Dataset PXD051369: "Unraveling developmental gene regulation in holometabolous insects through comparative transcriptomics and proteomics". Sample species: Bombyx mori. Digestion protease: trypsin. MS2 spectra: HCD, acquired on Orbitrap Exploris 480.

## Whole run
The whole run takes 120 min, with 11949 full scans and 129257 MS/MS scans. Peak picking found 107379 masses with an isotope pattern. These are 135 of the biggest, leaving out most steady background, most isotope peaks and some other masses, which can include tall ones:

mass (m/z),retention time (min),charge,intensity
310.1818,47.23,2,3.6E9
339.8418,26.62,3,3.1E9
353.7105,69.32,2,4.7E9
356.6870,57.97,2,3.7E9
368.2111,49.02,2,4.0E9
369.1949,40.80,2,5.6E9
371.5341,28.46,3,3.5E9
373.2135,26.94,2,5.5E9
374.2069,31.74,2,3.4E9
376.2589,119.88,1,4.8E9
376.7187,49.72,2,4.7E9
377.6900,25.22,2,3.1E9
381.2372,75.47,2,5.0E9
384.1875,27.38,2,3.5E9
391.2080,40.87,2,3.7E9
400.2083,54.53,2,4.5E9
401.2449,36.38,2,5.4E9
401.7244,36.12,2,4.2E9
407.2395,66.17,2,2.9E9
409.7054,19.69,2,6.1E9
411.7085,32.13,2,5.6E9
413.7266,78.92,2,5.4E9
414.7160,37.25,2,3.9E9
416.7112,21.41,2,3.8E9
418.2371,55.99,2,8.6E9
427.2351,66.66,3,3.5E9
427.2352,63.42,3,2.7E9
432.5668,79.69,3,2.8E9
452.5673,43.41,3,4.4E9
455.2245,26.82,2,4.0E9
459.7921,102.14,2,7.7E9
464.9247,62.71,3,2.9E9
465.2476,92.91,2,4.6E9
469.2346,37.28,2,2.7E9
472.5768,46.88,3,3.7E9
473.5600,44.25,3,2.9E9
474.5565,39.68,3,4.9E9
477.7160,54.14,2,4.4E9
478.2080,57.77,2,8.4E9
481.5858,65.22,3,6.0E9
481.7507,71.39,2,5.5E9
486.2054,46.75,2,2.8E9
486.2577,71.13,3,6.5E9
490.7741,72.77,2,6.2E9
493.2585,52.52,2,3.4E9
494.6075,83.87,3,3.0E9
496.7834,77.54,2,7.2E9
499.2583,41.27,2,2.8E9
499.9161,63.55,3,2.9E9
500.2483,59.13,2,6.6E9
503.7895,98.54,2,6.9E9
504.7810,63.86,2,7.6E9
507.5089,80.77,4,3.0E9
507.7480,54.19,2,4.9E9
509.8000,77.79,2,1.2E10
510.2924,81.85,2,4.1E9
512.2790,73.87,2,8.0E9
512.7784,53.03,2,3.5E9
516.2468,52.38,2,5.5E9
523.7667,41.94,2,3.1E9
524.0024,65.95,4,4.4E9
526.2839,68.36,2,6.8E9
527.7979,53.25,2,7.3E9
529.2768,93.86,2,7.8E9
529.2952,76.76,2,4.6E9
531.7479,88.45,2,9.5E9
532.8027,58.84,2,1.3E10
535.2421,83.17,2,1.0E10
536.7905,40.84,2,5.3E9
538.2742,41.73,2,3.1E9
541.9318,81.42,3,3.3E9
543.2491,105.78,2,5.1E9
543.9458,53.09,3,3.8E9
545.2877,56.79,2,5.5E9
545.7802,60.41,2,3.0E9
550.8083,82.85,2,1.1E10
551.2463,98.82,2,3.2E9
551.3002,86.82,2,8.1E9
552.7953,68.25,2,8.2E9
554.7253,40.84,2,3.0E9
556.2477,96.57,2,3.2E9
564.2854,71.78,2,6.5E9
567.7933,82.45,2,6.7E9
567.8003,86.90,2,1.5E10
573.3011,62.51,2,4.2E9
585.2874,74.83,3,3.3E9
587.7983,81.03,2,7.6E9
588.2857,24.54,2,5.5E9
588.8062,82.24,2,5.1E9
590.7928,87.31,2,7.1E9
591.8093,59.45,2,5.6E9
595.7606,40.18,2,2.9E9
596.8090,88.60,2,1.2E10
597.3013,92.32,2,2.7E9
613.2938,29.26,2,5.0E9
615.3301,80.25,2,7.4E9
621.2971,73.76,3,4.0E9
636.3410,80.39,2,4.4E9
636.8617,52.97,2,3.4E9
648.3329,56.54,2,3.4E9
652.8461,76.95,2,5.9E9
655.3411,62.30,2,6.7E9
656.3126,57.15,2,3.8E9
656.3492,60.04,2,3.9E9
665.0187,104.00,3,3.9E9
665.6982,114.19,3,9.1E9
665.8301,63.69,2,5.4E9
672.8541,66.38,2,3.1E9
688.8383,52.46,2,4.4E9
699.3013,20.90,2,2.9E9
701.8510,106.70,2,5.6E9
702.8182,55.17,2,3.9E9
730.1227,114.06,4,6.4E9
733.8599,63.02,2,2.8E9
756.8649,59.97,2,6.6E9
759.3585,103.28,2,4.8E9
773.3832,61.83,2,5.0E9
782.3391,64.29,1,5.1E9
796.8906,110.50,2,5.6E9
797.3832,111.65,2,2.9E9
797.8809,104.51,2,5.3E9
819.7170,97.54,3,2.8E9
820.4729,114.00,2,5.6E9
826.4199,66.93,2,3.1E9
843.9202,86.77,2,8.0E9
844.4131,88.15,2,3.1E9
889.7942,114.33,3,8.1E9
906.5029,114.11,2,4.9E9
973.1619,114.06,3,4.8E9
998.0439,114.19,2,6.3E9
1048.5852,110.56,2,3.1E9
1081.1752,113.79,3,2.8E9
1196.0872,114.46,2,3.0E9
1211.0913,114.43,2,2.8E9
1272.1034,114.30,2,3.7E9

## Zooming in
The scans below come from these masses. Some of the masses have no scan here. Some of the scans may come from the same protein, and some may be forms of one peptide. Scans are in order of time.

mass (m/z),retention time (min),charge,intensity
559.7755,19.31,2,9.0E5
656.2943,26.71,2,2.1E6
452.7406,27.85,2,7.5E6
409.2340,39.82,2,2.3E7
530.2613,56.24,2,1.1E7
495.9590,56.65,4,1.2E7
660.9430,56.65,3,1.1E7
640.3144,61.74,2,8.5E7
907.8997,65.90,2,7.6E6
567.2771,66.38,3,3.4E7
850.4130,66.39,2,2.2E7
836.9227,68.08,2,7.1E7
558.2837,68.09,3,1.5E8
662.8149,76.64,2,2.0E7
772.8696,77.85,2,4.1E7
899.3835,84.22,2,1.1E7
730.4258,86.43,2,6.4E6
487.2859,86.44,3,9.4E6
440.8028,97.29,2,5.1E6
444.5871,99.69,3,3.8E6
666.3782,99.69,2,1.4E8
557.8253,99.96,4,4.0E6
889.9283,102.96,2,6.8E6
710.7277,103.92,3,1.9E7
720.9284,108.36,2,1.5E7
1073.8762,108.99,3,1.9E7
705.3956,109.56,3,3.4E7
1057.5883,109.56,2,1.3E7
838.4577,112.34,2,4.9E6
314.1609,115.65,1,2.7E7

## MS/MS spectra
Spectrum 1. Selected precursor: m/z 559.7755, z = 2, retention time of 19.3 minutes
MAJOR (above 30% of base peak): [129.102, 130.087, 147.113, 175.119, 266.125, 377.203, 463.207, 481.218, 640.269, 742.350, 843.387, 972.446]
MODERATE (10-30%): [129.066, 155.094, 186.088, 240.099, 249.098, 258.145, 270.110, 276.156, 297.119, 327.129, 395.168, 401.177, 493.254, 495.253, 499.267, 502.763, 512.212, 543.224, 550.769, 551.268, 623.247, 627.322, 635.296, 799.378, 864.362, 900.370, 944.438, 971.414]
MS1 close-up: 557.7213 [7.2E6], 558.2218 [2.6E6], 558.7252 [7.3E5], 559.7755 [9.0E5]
Rank 1: DRNLQDTEK
P(correct): 0.99
Alternative assignments: n/a
From: Lysosomal thiol reductase IP30 (692888, A0A8R2M6I4)
Assignments: 147.113 y1, 276.156 y2, 377.203 y3, 499.267 b4, 627.322 b5, 742.350 b6, 843.387 b7, 972.446 b8, 129.102 y1-H2O, 130.087 y1-NH3, 258.145 y2-H2O, 493.254 y8-H2O^2+, 550.769 parent-H2O^2+, 551.268 parent-NH3^2+

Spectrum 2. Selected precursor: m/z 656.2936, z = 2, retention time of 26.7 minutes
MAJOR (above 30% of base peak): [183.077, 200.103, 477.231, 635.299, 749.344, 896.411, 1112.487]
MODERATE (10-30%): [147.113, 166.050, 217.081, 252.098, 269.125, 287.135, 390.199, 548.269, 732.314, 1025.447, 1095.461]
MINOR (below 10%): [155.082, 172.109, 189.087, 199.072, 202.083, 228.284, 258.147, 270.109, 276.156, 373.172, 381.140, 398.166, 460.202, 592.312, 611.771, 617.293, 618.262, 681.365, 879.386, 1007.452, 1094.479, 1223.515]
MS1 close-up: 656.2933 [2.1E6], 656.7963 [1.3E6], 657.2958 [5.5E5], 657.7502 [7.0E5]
Rank 1: AQSEFNSASNEK
P(correct): 0.99
Alternative assignments: n/a
From: F-ATPase delta subunit (100101165, Q1HQ34)
Assignments: 147.113 y1, 276.156 y2, 390.199 y3, 477.231 y4, 548.269 y5, 635.299 y6, 749.344 y7, 896.411 y8, 1025.447 y9, 1112.487 y10, 200.103 b2, 287.135 b3, 258.147 y2-H2O, 373.172 y3-NH3, 460.202 y4-NH3, 617.293 y6-H2O, 732.314 y7-NH3, 879.386 y8-NH3, 1007.452 y9-H2O, 1094.479 y10-H2O, 1095.461 y10-NH3, 1223.515 y11-NH3, 611.771 y11-H2O^2+, 183.077 b2-NH3, 269.125 b3-H2O, 270.109 b3-NH3, 398.166 b4-H2O, 172.109 a2, 189.087 internal SE-CO, 199.072 internal SE-H2O, 202.083 internal NS, 217.081 internal SE

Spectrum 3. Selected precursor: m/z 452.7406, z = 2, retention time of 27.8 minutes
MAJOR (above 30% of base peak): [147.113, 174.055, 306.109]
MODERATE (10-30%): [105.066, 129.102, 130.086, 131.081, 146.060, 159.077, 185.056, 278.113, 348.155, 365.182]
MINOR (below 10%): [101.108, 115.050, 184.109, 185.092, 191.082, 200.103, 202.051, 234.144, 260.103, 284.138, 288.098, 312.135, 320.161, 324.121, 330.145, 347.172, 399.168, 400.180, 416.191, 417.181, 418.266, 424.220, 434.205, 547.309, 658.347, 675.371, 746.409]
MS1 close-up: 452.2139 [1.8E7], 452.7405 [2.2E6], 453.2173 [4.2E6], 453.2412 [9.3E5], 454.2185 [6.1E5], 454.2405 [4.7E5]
Rank 1: SAAQEALSK
P(correct): 0.99
Alternative assignments: n/a
From: F-ATPase delta subunit (100101165, Q1HQ34)
Assignments: 147.113 y1, 234.144 y2, 418.266 y4, 547.309 y5, 675.371 y6, 746.409 y7, 159.077 b2, 129.102 y1-H2O, 130.086 y1-NH3, 658.347 y6-NH3, 131.081 a2, 400.180 internal AAQE, 101.108 imm K

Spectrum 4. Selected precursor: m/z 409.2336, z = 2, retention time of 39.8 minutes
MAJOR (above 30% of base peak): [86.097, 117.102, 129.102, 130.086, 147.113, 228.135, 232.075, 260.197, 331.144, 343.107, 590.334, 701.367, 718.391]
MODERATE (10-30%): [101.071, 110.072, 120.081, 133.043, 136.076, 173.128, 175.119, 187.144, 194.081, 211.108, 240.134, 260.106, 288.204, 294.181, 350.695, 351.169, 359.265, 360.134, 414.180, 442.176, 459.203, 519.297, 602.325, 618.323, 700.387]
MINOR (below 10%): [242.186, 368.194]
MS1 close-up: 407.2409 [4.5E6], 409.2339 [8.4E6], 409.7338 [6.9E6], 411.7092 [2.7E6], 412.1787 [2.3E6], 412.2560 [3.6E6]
Rank 1: VQAC(+57.02)VLK
P(correct): 0.99
Alternative assignments: n/a
From: Lysosomal thiol reductase IP30 (692888, A0A8R2M6I4)
Assignments: 147.113 y1, 260.197 y2, 359.265 y3, 519.297 y4, 590.334 y5, 718.391 y6, 228.135 b2, 459.203 b4, 129.102 y1-H2O, 130.086 y1-NH3, 242.186 y2-H2O, 701.367 y6-NH3, 211.108 b2-NH3, 442.176 b4-NH3, 232.075 internal AC(+57.02), 260.106 internal C(+57.02)V, 331.144 internal AC(+57.02)V, 360.134 internal QAC(+57.02), 86.097 imm L/I, 101.071 imm Q, 133.043 imm C(cam)

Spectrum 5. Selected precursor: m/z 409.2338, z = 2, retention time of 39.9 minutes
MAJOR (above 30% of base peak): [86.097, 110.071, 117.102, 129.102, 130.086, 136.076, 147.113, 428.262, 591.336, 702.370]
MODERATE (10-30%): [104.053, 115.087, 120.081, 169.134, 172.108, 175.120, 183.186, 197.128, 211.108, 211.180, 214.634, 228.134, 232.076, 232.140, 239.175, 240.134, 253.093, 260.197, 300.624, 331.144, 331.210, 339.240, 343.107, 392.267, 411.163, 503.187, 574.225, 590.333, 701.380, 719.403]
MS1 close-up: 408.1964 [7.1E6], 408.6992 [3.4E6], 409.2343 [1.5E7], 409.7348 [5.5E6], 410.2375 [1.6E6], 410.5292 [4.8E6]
The same precursor as scan 4 and at about the same time. Shared peaks include that scan's b2, y1, y2 and y5.
Rank 1: VQAC(+57.02)VLK
P(correct): 0.95
Alternative assignments: n/a
From: Lysosomal thiol reductase IP30 (692888, A0A8R2M6I4)
Assignments: 147.113 y1, 260.197 y2, 590.333 y5, 228.134 b2, 129.102 y1-H2O, 130.086 y1-NH3, 211.108 b2-NH3, 331.144 internal AC(+57.02)V, 86.097 imm L/I

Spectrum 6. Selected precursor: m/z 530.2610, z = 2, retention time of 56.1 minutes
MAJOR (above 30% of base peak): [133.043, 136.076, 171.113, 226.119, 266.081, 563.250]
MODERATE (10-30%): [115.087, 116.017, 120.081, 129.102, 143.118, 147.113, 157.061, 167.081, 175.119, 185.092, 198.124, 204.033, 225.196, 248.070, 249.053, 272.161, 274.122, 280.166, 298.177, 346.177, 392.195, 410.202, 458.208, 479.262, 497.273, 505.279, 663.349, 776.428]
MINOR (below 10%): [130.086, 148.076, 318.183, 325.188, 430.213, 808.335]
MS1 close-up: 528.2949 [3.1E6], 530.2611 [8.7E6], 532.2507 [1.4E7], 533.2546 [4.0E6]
Rank 1: VATPQPSIC(+57.02)S
P(correct): 0.90
Alternative assignments: n/a
From: Lysosomal thiol reductase IP30 (692888, A0A8R2M6I4)
Assignments: 266.081 y2, 563.250 y5, 171.113 b2, 272.161 b3, 497.273 b5, 248.070 y2-H2O, 479.262 b5-H2O, 663.349 b7-H2O, 776.428 b8-H2O, 143.118 a2, 280.166 internal PSI-H2O, 298.177 internal PSI, 410.202 internal PQPS, 458.208 internal PSIC(+57.02), 133.043 imm C(cam)

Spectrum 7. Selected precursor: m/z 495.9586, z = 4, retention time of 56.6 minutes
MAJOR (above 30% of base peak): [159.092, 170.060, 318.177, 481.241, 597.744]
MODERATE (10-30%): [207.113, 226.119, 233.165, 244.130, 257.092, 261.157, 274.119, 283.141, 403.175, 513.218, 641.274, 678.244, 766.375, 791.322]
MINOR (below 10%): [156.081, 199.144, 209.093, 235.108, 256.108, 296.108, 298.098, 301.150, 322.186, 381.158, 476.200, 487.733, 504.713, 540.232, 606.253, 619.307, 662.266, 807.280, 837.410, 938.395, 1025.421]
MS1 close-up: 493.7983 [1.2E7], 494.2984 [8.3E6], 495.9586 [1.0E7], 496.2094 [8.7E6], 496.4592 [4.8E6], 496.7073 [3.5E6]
Rank 1: WSFIC(+57.02)HHGADEC(+57.02)YGNK
P(correct): 0.90
Alternative assignments: n/a
From: Lysosomal thiol reductase IP30 (692888, A0A8R2M6I4)
Assignments: 261.157 y2, 318.177 y3, 481.241 y4, 641.274 y5, 274.119 b2, 1025.421 b8, 513.218 b8^2+, 606.253 b10^2+, 244.130 y2-NH3, 301.150 y3-NH3, 256.108 b2-H2O, 403.175 b3-H2O, 207.113 internal SF-CO, 235.108 internal SF, 298.098 internal C(+57.02)H, 159.092 imm W

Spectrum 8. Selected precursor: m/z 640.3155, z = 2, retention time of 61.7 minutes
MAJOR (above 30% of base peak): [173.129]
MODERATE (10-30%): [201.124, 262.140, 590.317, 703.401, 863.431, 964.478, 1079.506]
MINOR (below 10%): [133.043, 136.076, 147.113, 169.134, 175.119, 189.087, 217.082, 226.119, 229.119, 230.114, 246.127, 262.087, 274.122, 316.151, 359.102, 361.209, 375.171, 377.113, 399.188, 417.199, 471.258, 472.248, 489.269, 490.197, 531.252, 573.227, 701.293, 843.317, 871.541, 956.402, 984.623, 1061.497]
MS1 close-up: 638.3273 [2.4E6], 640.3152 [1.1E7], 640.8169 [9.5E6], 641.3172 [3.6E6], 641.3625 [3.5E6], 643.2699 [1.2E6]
Rank 1: SLDTC(+57.02)LTQVDK
P(correct): 0.99
Alternative assignments: n/a
From: Lysosomal thiol reductase IP30 (692888, A0A8R2M6I4)
Assignments: 147.113 y1, 262.140 y2, 361.209 y3, 489.269 y4, 590.317 y5, 703.401 y6, 863.431 y7, 964.478 y8, 1079.506 y9, 201.124 b2, 316.151 b3, 417.199 b4, 471.258 y4-H2O, 1061.497 y9-H2O, 531.252 y9-H2O^2+, 399.188 b4-H2O, 173.129 a2, 189.087 internal DT-CO, 217.082 internal DT, 229.119 internal LD, 230.114 internal TQ, 246.127 internal C(+57.02)L-CO, 262.087 internal TC(+57.02), 274.122 internal C(+57.02)L, 359.102 internal DTC(+57.02)-H2O, 375.171 internal TC(+57.02)L, 377.113 internal DTC(+57.02), 490.197 internal LDTC(+57.02), 133.043 imm C(cam)

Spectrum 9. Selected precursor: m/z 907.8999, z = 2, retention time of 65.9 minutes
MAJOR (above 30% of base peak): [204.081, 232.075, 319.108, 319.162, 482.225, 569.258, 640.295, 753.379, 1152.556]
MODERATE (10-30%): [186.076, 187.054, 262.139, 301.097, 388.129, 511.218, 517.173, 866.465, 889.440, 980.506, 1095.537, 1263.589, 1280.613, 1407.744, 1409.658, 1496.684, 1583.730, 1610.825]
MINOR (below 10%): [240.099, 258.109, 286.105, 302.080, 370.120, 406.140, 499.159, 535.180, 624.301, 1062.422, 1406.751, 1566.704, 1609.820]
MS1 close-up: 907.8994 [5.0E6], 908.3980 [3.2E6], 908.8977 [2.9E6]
Rank 1: C(+57.02)ASSEQGDNLLASYGDK
P(correct): 0.99
Alternative assignments: n/a
From: Lysosomal thiol reductase IP30 (692888, A0A8R2M6I4)
Assignments: 262.139 y2, 319.162 y3, 482.225 y4, 569.258 y5, 640.295 y6, 753.379 y7, 866.465 y8, 980.506 y9, 1095.537 y10, 1152.556 y11, 1280.613 y12, 1409.658 y13, 1496.684 y14, 1583.730 y15, 232.075 b2, 319.108 b3, 406.140 b4, 535.180 b5, 1062.422 b10, 1263.589 y12-NH3, 1566.704 y15-NH3, 301.097 b3-H2O, 388.129 b4-H2O, 517.173 b5-H2O, 204.081 a2, 240.099 internal EQ-H2O, 258.109 internal EQ

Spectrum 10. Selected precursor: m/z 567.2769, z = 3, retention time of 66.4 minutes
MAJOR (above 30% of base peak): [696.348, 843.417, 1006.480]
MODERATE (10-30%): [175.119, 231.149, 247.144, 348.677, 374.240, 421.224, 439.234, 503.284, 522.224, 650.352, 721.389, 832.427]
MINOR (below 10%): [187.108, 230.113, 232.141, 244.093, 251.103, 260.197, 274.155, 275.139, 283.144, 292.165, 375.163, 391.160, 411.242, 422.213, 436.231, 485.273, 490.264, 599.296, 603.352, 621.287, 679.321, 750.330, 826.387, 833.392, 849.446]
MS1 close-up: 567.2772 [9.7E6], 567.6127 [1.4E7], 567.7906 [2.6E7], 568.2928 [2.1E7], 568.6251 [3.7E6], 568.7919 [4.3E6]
Rank 1: YDKDVETQAFENLK
P(correct): 0.98
Alternative assignments: n/a
From: Lysosomal thiol reductase IP30 (692888, A0A8R2M6I4)
Assignments: 260.197 y2, 374.240 y3, 503.284 y4, 650.352 y5, 721.389 y6, 849.446 y7, 522.224 b4, 621.287 b5, 750.330 b6, 485.273 y4-H2O, 832.427 y7-NH3, 251.103 a2, 391.160 internal FEN
Likely also present: KYFPYNFR, 2+, precursor 567.79. Ions: 175.119 y1, 292.165 b2, 436.231 y3, 439.234 b3, 599.296 y4, 696.348 y5, 843.417 y6, 1006.480 y7

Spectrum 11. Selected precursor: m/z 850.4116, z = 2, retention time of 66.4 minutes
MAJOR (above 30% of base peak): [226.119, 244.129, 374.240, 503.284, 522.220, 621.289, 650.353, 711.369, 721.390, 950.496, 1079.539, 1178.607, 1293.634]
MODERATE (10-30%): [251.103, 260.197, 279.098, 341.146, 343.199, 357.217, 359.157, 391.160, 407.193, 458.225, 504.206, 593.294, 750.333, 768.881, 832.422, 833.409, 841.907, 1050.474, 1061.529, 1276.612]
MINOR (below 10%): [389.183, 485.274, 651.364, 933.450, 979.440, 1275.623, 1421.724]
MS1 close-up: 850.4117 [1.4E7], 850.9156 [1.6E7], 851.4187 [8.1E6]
The same neutral mass as scan 10, at another charge and at about the same time. Recurring here: scan 10's b4, b5, b6, y2, y3, y4, y5 and y6.
Rank 1: YDKDVETQAFENLK
P(correct): 0.99
Alternative assignments: n/a
From: Lysosomal thiol reductase IP30 (692888, A0A8R2M6I4)
Assignments: 260.197 y2, 374.240 y3, 503.284 y4, 650.353 y5, 721.390 y6, 950.496 y8, 1079.539 y9, 1178.607 y10, 1293.634 y11, 1421.724 y12, 711.369 y12^2+, 768.881 y13^2+, 279.098 b2, 407.193 b3, 522.220 b4, 621.289 b5, 750.333 b6, 979.440 b8, 1050.474 b9, 357.217 y3-NH3, 485.274 y4-H2O, 832.422 y7-NH3, 1061.529 y9-H2O, 1275.623 y11-H2O, 1276.612 y11-NH3, 389.183 b3-H2O, 504.206 b4-H2O, 251.103 a2, 593.294 a5, 841.907 parent-NH3^2+, 244.129 internal DK, 343.199 internal KDV, 359.157 internal DKD, 391.160 internal FEN, 458.225 internal DKDV

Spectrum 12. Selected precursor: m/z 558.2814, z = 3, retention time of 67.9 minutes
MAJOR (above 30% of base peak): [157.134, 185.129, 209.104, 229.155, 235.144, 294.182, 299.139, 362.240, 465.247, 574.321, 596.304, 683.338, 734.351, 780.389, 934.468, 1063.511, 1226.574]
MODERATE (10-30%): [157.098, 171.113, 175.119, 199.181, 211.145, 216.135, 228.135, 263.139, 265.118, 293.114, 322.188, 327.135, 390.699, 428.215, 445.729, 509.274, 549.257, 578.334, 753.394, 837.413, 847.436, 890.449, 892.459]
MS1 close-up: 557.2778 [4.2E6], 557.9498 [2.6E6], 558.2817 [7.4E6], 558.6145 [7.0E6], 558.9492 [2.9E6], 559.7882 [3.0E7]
Rank 1: IAVYYESLC(+57.02)PDSKK
P(correct): 0.99
Alternative assignments: n/a
From: Lysosomal thiol reductase IP30 (692888, A0A8R2M6I4)
Assignments: 362.240 y3, 574.321 y5, 734.351 y6, 847.436 y7, 934.468 y8, 1063.511 y9, 1226.574 y10, 185.129 b2, 157.134 a2, 171.113 internal AV, 216.135 internal SK, 235.144 internal VY-CO, 263.139 internal VY, 265.118 internal YE-CO, 293.114 internal YE, 299.139 internal YY-CO, 327.135 internal YY, 428.215 internal PDSK

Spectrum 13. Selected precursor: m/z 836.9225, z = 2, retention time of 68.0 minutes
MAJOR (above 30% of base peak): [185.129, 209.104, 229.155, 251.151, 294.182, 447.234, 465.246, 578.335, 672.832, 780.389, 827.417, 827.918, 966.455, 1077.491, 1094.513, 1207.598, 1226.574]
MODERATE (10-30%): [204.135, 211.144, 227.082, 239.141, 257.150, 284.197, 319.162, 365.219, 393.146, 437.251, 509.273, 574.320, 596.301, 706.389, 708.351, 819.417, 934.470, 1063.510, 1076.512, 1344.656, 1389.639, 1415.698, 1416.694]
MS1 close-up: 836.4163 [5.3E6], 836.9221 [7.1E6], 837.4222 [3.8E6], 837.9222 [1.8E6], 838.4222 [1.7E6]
Same neutral mass as scan 12, at another charge and at about the same time. Recurring here: that scan's b2, y5, y8, y9 and y10.
Rank 1: IAVYYESLC(+57.02)PDSKK
P(correct): 0.90
Alternative assignments: n/a
From: Lysosomal thiol reductase IP30 (692888, A0A8R2M6I4)
Assignments: 574.320 y5, 934.470 y8, 1063.510 y9, 1226.574 y10, 1389.639 y11, 185.129 b2, 284.197 b3, 827.918 parent-H2O^2+

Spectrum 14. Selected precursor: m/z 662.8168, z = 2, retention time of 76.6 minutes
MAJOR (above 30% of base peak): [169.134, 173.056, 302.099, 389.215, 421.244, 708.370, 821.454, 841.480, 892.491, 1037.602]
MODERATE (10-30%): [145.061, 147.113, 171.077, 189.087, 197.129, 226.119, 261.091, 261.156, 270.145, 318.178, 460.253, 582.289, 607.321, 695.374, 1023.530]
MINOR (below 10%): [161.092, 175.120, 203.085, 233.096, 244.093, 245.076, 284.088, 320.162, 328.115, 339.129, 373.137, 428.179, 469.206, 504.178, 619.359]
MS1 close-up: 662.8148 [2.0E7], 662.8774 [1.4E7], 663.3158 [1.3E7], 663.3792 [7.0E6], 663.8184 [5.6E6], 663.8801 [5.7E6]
Rank 1: GDEMALTFAAGNK
P(correct): 0.99
Alternative assignments: n/a
From: F-ATPase delta subunit (100101165, Q1HQ34)
Assignments: 147.113 y1, 261.156 y2, 318.178 y3, 389.215 y4, 460.253 y5, 607.321 y6, 708.370 y7, 821.454 y8, 892.491 y9, 1023.530 y10, 173.056 b2, 302.099 b3, 504.178 b5, 284.088 b3-H2O, 145.061 a2, 203.085 internal MA, 233.096 internal EM-CO, 245.076 internal DE, 261.091 internal EM, 320.162 internal TFA

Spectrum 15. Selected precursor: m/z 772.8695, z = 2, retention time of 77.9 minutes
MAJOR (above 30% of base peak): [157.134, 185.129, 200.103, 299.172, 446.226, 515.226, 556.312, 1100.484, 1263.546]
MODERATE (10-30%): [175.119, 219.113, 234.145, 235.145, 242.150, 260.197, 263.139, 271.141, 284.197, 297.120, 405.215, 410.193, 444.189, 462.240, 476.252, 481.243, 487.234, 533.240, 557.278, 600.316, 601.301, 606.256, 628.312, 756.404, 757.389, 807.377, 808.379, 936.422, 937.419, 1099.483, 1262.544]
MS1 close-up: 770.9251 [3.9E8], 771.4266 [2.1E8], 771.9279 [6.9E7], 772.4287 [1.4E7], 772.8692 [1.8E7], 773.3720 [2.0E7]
Against scan 12, this peptide measures about 128.10 Da lighter. Shared peaks include that scan's b2. Moved by the same mass: scan 12's y3 to 234.145 (y2 here), y5 to 446.226 (y4 here), y6 to 606.256 (y5 here).
Rank 1: IAVYYESLC(+57.02)PDSK
P(correct): 0.90
Alternative assignments: n/a
From: Lysosomal thiol reductase IP30 (692888, A0A8R2M6I4)
Assignments: 234.145 y2, 446.226 y4, 606.256 y5, 185.129 b2, 284.197 b3, 157.134 a2

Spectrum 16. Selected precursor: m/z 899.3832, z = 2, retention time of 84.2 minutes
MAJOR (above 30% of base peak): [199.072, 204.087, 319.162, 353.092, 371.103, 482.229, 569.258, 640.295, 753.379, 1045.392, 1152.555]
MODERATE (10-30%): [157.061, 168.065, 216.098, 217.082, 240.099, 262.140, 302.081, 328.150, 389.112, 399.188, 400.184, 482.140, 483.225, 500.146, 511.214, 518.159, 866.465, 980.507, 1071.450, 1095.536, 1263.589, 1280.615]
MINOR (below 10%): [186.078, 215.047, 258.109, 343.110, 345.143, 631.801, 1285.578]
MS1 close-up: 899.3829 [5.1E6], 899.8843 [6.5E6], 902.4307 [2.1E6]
Against scan 9, the neutral mass is about 17.03 Da lighter. Shared peaks include that scan's y5, y6, y7, y8, y9, y10, y11 and y12. Moved by the same mass: scan 9's b2 to 215.047, b3 to 302.081, b4 to 389.112, b5 to 518.159, b10 to 1045.392.
Rank 1: C(+39.99)ASSEQGDNLLASYGDK
P(correct): 0.75
Alternative assignments: another sequence or form (0.25)
From: Lysosomal thiol reductase IP30 (692888, A0A8R2M6I4), if the peptide is right
Assignments: 262.140 y2, 319.162 y3, 482.229 y4, 569.258 y5, 640.295 y6, 753.379 y7, 866.465 y8, 980.507 y9, 1095.536 y10, 1152.555 y11, 1280.615 y12, 215.047 b2, 302.081 b3, 389.112 b4, 518.159 b5, 1045.392 b10, 1263.589 y12-NH3, 631.801 y12-H2O^2+, 371.103 b4-H2O, 500.146 b5-H2O, 199.072 internal SE-H2O, 217.082 internal SE, 240.099 internal EQ-H2O, 258.109 internal EQ, 345.143 internal SEQ, 400.184 internal GDNL

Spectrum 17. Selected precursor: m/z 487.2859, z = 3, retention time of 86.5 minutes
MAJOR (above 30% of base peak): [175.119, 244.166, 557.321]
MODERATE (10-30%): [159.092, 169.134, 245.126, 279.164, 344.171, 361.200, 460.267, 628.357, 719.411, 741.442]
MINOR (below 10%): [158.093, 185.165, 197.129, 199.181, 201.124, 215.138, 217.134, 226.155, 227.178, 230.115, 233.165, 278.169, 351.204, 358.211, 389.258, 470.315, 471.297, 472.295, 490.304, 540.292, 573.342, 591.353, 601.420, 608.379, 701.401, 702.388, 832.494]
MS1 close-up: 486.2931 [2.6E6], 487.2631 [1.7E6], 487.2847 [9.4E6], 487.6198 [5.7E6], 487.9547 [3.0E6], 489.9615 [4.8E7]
Rank 1: KFITTQLAPVWR
P(correct): 0.99
Alternative assignments: n/a
From: Lysosomal thiol reductase IP30 (692888, A0A8R2M6I4)
Assignments: 175.119 y1, 361.200 y2, 460.267 y3, 557.321 y4, 279.164 y4^2+, 628.357 y5, 741.442 y6, 389.258 b3, 490.304 b4, 591.353 b5, 719.411 b6, 832.494 b7, 158.093 y1-NH3, 344.171 y2-NH3, 540.292 y4-NH3, 472.295 b4-H2O, 573.342 b5-H2O, 701.401 b6-H2O, 702.388 b6-NH3, 351.204 b6-H2O^2+, 169.134 internal PV-CO, 197.129 internal PV, 215.138 internal IT, 230.115 internal TQ, 159.092 imm W

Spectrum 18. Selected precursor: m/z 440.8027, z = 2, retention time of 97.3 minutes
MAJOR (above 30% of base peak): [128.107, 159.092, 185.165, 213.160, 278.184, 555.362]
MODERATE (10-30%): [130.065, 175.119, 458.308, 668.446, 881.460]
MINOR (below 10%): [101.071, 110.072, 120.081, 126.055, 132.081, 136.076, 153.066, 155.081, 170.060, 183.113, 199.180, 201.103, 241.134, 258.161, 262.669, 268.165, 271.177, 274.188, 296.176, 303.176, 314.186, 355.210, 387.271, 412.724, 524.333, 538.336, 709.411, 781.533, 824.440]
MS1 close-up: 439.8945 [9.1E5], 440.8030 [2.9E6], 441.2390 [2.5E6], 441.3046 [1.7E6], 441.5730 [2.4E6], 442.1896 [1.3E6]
Rank 1: VLLPGILR
P(correct): 0.99
Alternative assignments: n/a
From: Uncharacterized protein (101744752, A0A8R1WGY3)
Assignments: 175.119 y1, 458.308 y4, 555.362 y5, 278.184 y5^2+, 668.446 y6, 781.533 y7, 213.160 b2, 271.177 y2-NH3, 538.336 y5-NH3, 185.165 a2, 155.081 internal PG, 268.165 internal LPG

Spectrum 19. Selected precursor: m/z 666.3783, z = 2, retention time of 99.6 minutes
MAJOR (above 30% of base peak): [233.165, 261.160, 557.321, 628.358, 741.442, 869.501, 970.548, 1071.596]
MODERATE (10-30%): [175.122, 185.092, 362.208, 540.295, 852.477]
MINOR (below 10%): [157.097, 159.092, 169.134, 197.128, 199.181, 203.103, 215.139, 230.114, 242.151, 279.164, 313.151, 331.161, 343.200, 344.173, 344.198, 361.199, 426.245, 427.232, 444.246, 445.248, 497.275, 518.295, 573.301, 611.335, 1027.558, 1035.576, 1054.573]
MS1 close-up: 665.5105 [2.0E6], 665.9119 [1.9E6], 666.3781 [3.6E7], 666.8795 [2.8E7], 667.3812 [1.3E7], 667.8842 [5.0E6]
Relative to scan 17, the neutral mass is about 128.09 Da lighter. Recurring here: that scan's y1, y2, y4, y5 and y6. Moved by the same mass: that scan's b3 to 261.160 (b2 here), b4 to 362.208 (b3 here).
Rank 1: FITTQLAPVWR
P(correct): 0.99
Alternative assignments: n/a
From: Lysosomal thiol reductase IP30 (692888, A0A8R2M6I4)
Assignments: 175.122 y1, 361.199 y2, 557.321 y4, 628.358 y5, 741.442 y6, 869.501 y7, 970.548 y8, 1071.596 y9, 261.160 b2, 362.208 b3, 344.173 y2-NH3, 540.295 y4-NH3, 611.335 y5-NH3, 852.477 y7-NH3, 1054.573 y9-NH3, 344.198 b3-H2O, 445.248 b4-H2O, 573.301 b5-H2O, 233.165 a2, 169.134 internal PV-CO, 185.092 internal TT-H2O, 197.128 internal PV, 203.103 internal TT, 215.139 internal IT, 230.114 internal TQ, 242.151 internal QL, 313.151 internal TTQ-H2O, 331.161 internal TTQ, 343.200 internal TQL, 444.246 internal ITTQ, 159.092 imm W

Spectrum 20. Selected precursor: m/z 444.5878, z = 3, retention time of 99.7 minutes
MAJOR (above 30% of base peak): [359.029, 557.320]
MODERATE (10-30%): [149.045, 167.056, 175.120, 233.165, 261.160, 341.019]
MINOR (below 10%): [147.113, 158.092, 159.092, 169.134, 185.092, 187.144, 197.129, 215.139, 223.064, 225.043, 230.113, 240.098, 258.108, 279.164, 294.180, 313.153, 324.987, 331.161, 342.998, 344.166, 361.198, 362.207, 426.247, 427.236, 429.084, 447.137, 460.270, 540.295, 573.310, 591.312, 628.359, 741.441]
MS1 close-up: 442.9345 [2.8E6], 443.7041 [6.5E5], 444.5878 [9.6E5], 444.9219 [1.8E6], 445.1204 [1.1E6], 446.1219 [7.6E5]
Same neutral mass as scan 19, at another charge and at about the same time. The peaks in common include scan 19's b2, b3, y1, y2, y4, y5 and y6.
Rank 1: FITTQLAPVWR
P(correct): 0.99
Alternative assignments: n/a
From: Lysosomal thiol reductase IP30 (692888, A0A8R2M6I4)
Assignments: 175.120 y1, 361.198 y2, 460.270 y3, 557.320 y4, 279.164 y4^2+, 628.359 y5, 741.441 y6, 261.160 b2, 362.207 b3, 591.312 b5, 158.092 y1-NH3, 540.295 y4-NH3, 573.310 b5-H2O, 233.165 a2, 313.153 internal TTQ-H2O, 331.161 internal TTQ, 159.092 imm W

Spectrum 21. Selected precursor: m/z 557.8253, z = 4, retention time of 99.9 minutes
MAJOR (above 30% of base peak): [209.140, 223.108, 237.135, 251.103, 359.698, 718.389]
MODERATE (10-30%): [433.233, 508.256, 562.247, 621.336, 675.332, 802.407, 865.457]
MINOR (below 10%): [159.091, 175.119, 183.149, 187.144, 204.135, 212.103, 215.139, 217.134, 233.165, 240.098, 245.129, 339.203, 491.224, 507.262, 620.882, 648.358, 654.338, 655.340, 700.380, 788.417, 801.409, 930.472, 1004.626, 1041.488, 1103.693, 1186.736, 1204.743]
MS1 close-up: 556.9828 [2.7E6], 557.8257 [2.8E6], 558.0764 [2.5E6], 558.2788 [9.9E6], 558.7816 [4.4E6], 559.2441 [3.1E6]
Rank 1: HVPTLAVLRPGVVTILENDGK
P(correct): 0.90
Alternative assignments: n/a
From: F-ATPase delta subunit (100101165, Q1HQ34)
Assignments: 204.135 y2, 562.247 y5, 675.332 y6, 788.417 y7, 621.336 y12^2+, 237.135 b2, 620.882 b12^2+, 209.140 a2

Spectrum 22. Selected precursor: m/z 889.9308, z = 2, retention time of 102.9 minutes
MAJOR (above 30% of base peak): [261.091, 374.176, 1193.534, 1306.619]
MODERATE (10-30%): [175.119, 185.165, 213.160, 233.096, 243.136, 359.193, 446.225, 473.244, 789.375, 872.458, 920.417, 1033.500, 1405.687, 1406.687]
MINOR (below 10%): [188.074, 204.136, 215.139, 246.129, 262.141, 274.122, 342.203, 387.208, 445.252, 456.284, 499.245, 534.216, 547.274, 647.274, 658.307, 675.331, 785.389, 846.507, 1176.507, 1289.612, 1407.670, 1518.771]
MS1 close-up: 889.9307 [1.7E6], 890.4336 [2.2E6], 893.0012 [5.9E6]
Rank 1: MEIVIC(+57.02)LMNQTSPDK
P(correct): 0.99
Alternative assignments: n/a
From: Lysosomal thiol reductase IP30 (692888, A0A8R2M6I4)
Assignments: 262.141 y2, 359.193 y3, 446.225 y4, 547.274 y5, 675.331 y6, 789.375 y7, 920.417 y8, 1033.500 y9, 1193.534 y10, 1306.619 y11, 1405.687 y12, 1518.771 y13, 261.091 b2, 374.176 b3, 473.244 b4, 658.307 y6-NH3, 1176.507 y10-NH3, 233.096 a2, 445.252 a4, 185.165 internal IV-CO, 213.160 internal IV, 215.139 internal EI-CO, 243.136 internal EI, 246.129 internal IC(+57.02)-CO, 274.122 internal IC(+57.02), 342.203 internal EIV, 387.208 internal IC(+57.02)L, 1406.687 y12 13C

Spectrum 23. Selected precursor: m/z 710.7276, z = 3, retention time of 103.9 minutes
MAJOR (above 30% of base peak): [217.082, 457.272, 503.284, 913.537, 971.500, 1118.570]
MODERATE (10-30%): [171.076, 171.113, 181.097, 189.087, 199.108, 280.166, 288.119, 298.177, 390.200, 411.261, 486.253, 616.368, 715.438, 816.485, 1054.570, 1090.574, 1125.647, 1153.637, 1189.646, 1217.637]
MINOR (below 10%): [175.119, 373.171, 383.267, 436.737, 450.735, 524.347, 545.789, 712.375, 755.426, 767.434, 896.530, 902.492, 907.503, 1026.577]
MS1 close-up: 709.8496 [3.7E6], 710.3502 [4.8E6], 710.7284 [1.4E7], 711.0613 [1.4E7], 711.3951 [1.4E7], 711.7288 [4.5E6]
Rank 1: TDAVM(+15.99)RPLAFVPTVIINEK
P(correct): 0.99
Alternative assignments: n/a
From: Lysosomal thiol reductase IP30 (692888, A0A8R2M6I4)
Assignments: 390.200 y3, 503.284 y4, 616.368 y5, 715.438 y6, 816.485 y7, 913.537 y8, 457.272 y8^2+, 217.082 b2, 288.119 b3, 450.735 b8^2+, 971.500 b9, 486.253 b9^2+, 1118.570 b10, 1217.637 b11, 373.171 y3-NH3, 907.503 b9-CH4SO, 1054.570 b10-CH4SO, 1153.637 b11-CH4SO, 189.087 a2, 1090.574 a10, 1189.646 a11, 171.113 internal AV, 181.097 internal PT-H2O, 199.108 internal PT, 280.166 internal VPT-H2O, 298.177 internal VPT, 411.261 internal PTVI, 524.347 internal PTVII

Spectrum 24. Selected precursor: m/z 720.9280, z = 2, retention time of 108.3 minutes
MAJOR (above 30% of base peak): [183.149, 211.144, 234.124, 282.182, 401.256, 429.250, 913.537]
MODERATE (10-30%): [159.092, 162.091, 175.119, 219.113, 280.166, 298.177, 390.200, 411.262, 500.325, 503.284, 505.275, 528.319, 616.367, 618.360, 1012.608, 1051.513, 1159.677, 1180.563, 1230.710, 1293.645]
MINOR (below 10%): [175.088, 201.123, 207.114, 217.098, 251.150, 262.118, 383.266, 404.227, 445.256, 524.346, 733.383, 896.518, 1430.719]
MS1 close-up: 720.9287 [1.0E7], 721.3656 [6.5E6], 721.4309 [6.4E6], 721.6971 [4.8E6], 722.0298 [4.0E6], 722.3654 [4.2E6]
Compared with scan 23, this peptide measures about 689.32 Da lighter. Recurring here: scan 23's y3, y4, y5 and y8. Moved by the same mass: that scan's b9 to 282.182 (b3 here), b10 to 429.250 (b4 here), b11 to 528.319 (b5 here).
Rank 1: PLAFVPTVIINEK
P(correct): 0.99
Alternative assignments: n/a
From: Lysosomal thiol reductase IP30 (692888, A0A8R2M6I4)
Assignments: 390.200 y3, 503.284 y4, 616.367 y5, 913.537 y8, 1012.608 y9, 1159.677 y10, 1230.710 y11, 211.144 b2, 282.182 b3, 429.250 b4, 528.319 b5, 896.518 y8-NH3, 183.149 a2, 401.256 a4, 500.325 a5, 201.123 internal TV, 219.113 internal AF, 280.166 internal VPT-H2O, 298.177 internal VPT, 411.262 internal PTVI, 524.346 internal PTVII

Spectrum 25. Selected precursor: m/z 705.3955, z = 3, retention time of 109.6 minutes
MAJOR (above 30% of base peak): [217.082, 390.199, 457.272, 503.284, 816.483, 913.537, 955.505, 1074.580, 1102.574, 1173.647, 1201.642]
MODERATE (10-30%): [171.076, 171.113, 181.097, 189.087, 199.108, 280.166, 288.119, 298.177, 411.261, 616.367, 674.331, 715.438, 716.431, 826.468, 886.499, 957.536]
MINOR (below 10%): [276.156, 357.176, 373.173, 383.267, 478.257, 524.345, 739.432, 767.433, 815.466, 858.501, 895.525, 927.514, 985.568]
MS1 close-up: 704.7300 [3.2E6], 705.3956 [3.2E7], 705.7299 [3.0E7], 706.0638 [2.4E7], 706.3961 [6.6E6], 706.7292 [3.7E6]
Compared with scan 23, this peptide measures about 16.00 Da lighter. Recurring here: scan 23's b3, y3, y4, y5, y6, y7, y8 and y8^2+. Shifted by that mass, divided by the ion's charge: scan 23's b9 to 955.505, b9^2+ to 478.257, b10 to 1102.574, b11 to 1201.642.
Rank 1: TDAVMRPLAFVPTVIINEK
P(correct): 0.99
Alternative assignments: n/a
From: Lysosomal thiol reductase IP30 (692888, A0A8R2M6I4)
Assignments: 276.156 y2, 390.199 y3, 503.284 y4, 616.367 y5, 715.438 y6, 816.483 y7, 913.537 y8, 457.272 y8^2+, 217.082 b2, 288.119 b3, 674.331 b6, 955.505 b9, 478.257 b9^2+, 1102.574 b10, 1201.642 b11, 373.173 y3-NH3, 895.525 y8-H2O, 189.087 a2, 927.514 a9, 1074.580 a10, 1173.647 a11, 171.113 internal AV, 181.097 internal PT-H2O, 199.108 internal PT, 280.166 internal VPT-H2O, 298.177 internal VPT, 357.176 internal INE, 411.261 internal PTVI, 524.345 internal PTVII

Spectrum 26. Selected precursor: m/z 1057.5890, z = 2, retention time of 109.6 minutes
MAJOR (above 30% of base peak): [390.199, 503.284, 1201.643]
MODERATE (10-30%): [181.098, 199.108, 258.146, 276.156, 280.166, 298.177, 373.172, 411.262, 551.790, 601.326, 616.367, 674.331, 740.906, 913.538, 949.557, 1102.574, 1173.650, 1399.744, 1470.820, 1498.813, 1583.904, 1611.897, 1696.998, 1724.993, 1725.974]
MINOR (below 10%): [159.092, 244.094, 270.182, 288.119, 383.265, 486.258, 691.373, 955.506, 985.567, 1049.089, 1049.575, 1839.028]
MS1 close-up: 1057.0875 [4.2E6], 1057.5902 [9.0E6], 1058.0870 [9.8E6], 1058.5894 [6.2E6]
Same neutral mass as scan 25, in a different charge state and at about the same time. Recurring here: scan 25's b9, b10, b11, y2, y3, y4, y5 and y8.
Rank 1: TDAVMRPLAFVPTVIINEK
P(correct): 0.99
Alternative assignments: n/a
From: Lysosomal thiol reductase IP30 (692888, A0A8R2M6I4)
Assignments: 276.156 y2, 390.199 y3, 503.284 y4, 616.367 y5, 913.538 y8, 949.557 y17^2+, 288.119 b3, 674.331 b6, 955.506 b9, 1102.574 b10, 551.790 b10^2+, 1201.643 b11, 601.326 b11^2+, 1399.744 b13, 1498.813 b14, 1611.897 b15, 1724.993 b16, 1839.028 b17, 258.146 y2-H2O, 373.172 y3-NH3, 486.258 y4-NH3, 691.373 b13-H2O^2+, 740.906 b14-H2O^2+, 1173.650 a11, 1470.820 a14, 1583.904 a15, 181.098 internal PT-H2O, 199.108 internal PT, 244.094 internal NE, 280.166 internal VPT-H2O, 298.177 internal VPT, 411.262 internal PTVI

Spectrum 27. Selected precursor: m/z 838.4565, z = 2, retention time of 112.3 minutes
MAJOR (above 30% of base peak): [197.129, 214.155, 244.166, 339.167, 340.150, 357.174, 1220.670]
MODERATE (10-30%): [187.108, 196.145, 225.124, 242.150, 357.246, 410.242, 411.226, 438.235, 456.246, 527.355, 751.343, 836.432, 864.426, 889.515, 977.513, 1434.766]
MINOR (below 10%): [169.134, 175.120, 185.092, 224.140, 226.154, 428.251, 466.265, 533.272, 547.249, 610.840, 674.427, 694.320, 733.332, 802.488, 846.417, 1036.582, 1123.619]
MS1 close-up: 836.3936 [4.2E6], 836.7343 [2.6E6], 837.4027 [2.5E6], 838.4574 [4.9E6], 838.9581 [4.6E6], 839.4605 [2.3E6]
Rank 1: QIDVPSFSGAFGILPK
P(correct): 0.99
Alternative assignments: n/a
From: F-ATPase delta subunit (100101165, Q1HQ34)
Assignments: 244.166 y2, 357.246 y3, 527.355 y5, 674.427 y6, 802.488 y8, 889.515 y9, 1036.582 y10, 1123.619 y11, 1220.670 y12, 610.840 y12^2+, 1434.766 y14, 242.150 b2, 357.174 b3, 456.246 b4, 226.154 y2-H2O, 224.140 b2-H2O, 225.124 b2-NH3, 339.167 b3-H2O, 340.150 b3-NH3, 438.235 b4-H2O, 214.155 a2, 428.251 a4, 169.134 internal VP-CO, 185.092 internal PS, 197.129 internal VP, 547.249 internal PSFSGA

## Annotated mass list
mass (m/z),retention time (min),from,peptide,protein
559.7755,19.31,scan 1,DRNLQDTEK,Lysosomal thiol reductase IP30 (A0A8R2M6I4)
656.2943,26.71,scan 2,AQSEFNSASNEK,F-ATPase delta subunit (Q1HQ34)
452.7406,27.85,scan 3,SAAQEALSK,F-ATPase delta subunit (Q1HQ34)
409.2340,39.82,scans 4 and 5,VQAC(+57.02)VLK,Lysosomal thiol reductase IP30 (A0A8R2M6I4)
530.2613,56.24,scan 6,VATPQPSIC(+57.02)S,Lysosomal thiol reductase IP30 (A0A8R2M6I4)
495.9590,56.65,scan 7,WSFIC(+57.02)HHGADEC(+57.02)YGNK,Lysosomal thiol reductase IP30 (A0A8R2M6I4)
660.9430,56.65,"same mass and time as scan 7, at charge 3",WSFIC(+57.02)HHGADEC(+57.02)YGNK,Lysosomal thiol reductase IP30 (A0A8R2M6I4)
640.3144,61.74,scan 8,SLDTC(+57.02)LTQVDK,Lysosomal thiol reductase IP30 (A0A8R2M6I4)
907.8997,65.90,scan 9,C(+57.02)ASSEQGDNLLASYGDK,Lysosomal thiol reductase IP30 (A0A8R2M6I4)
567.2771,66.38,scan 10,YDKDVETQAFENLK,Lysosomal thiol reductase IP30 (A0A8R2M6I4)
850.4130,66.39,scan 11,YDKDVETQAFENLK,Lysosomal thiol reductase IP30 (A0A8R2M6I4)
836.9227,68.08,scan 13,IAVYYESLC(+57.02)PDSKK,Lysosomal thiol reductase IP30 (A0A8R2M6I4)
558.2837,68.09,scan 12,IAVYYESLC(+57.02)PDSKK,Lysosomal thiol reductase IP30 (A0A8R2M6I4)
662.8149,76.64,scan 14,GDEMALTFAAGNK,F-ATPase delta subunit (Q1HQ34)
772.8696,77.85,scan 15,IAVYYESLC(+57.02)PDSK,Lysosomal thiol reductase IP30 (A0A8R2M6I4)
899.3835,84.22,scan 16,C(+39.99)ASSEQGDNLLASYGDK (uncertain),"Lysosomal thiol reductase IP30 (A0A8R2M6I4), if the peptide is right"
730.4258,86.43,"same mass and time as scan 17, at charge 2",KFITTQLAPVWR,Lysosomal thiol reductase IP30 (A0A8R2M6I4)
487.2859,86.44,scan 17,KFITTQLAPVWR,Lysosomal thiol reductase IP30 (A0A8R2M6I4)
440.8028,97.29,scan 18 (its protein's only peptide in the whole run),VLLPGILR,Uncharacterized protein (A0A8R1WGY3) (rests on one peptide)
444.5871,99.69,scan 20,FITTQLAPVWR,Lysosomal thiol reductase IP30 (A0A8R2M6I4)
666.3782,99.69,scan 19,FITTQLAPVWR,Lysosomal thiol reductase IP30 (A0A8R2M6I4)
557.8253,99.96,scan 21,HVPTLAVLRPGVVTILENDGK,F-ATPase delta subunit (Q1HQ34)
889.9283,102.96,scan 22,MEIVIC(+57.02)LMNQTSPDK,Lysosomal thiol reductase IP30 (A0A8R2M6I4)
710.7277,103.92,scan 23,TDAVM(+15.99)RPLAFVPTVIINEK,Lysosomal thiol reductase IP30 (A0A8R2M6I4)
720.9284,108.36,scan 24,PLAFVPTVIINEK,Lysosomal thiol reductase IP30 (A0A8R2M6I4)
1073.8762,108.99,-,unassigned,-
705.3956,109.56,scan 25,TDAVMRPLAFVPTVIINEK,Lysosomal thiol reductase IP30 (A0A8R2M6I4)
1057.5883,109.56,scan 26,TDAVMRPLAFVPTVIINEK,Lysosomal thiol reductase IP30 (A0A8R2M6I4)
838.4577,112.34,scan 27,QIDVPSFSGAFGILPK,F-ATPase delta subunit (Q1HQ34)
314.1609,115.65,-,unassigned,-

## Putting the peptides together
- Scans 1, 4, 5, 6, 7, 8, 9, 10, 11, 12, 13, 15, 17, 19, 20, 22, 23, 24, 25 and 26: 14 peptides of Lysosomal thiol reductase IP30 (692888, A0A8R2M6I4). These scans cover residues 45-69, 94-151, 161-210 and 216-225 of its 225 residues. Scan 16 may belong here too.
- Scans 2, 3, 14, 21 and 27: 5 peptides of F-ATPase delta subunit (100101165, Q1HQ34). These scans cover residues 27-39, 49-85 and 120-140 of its 161 residues.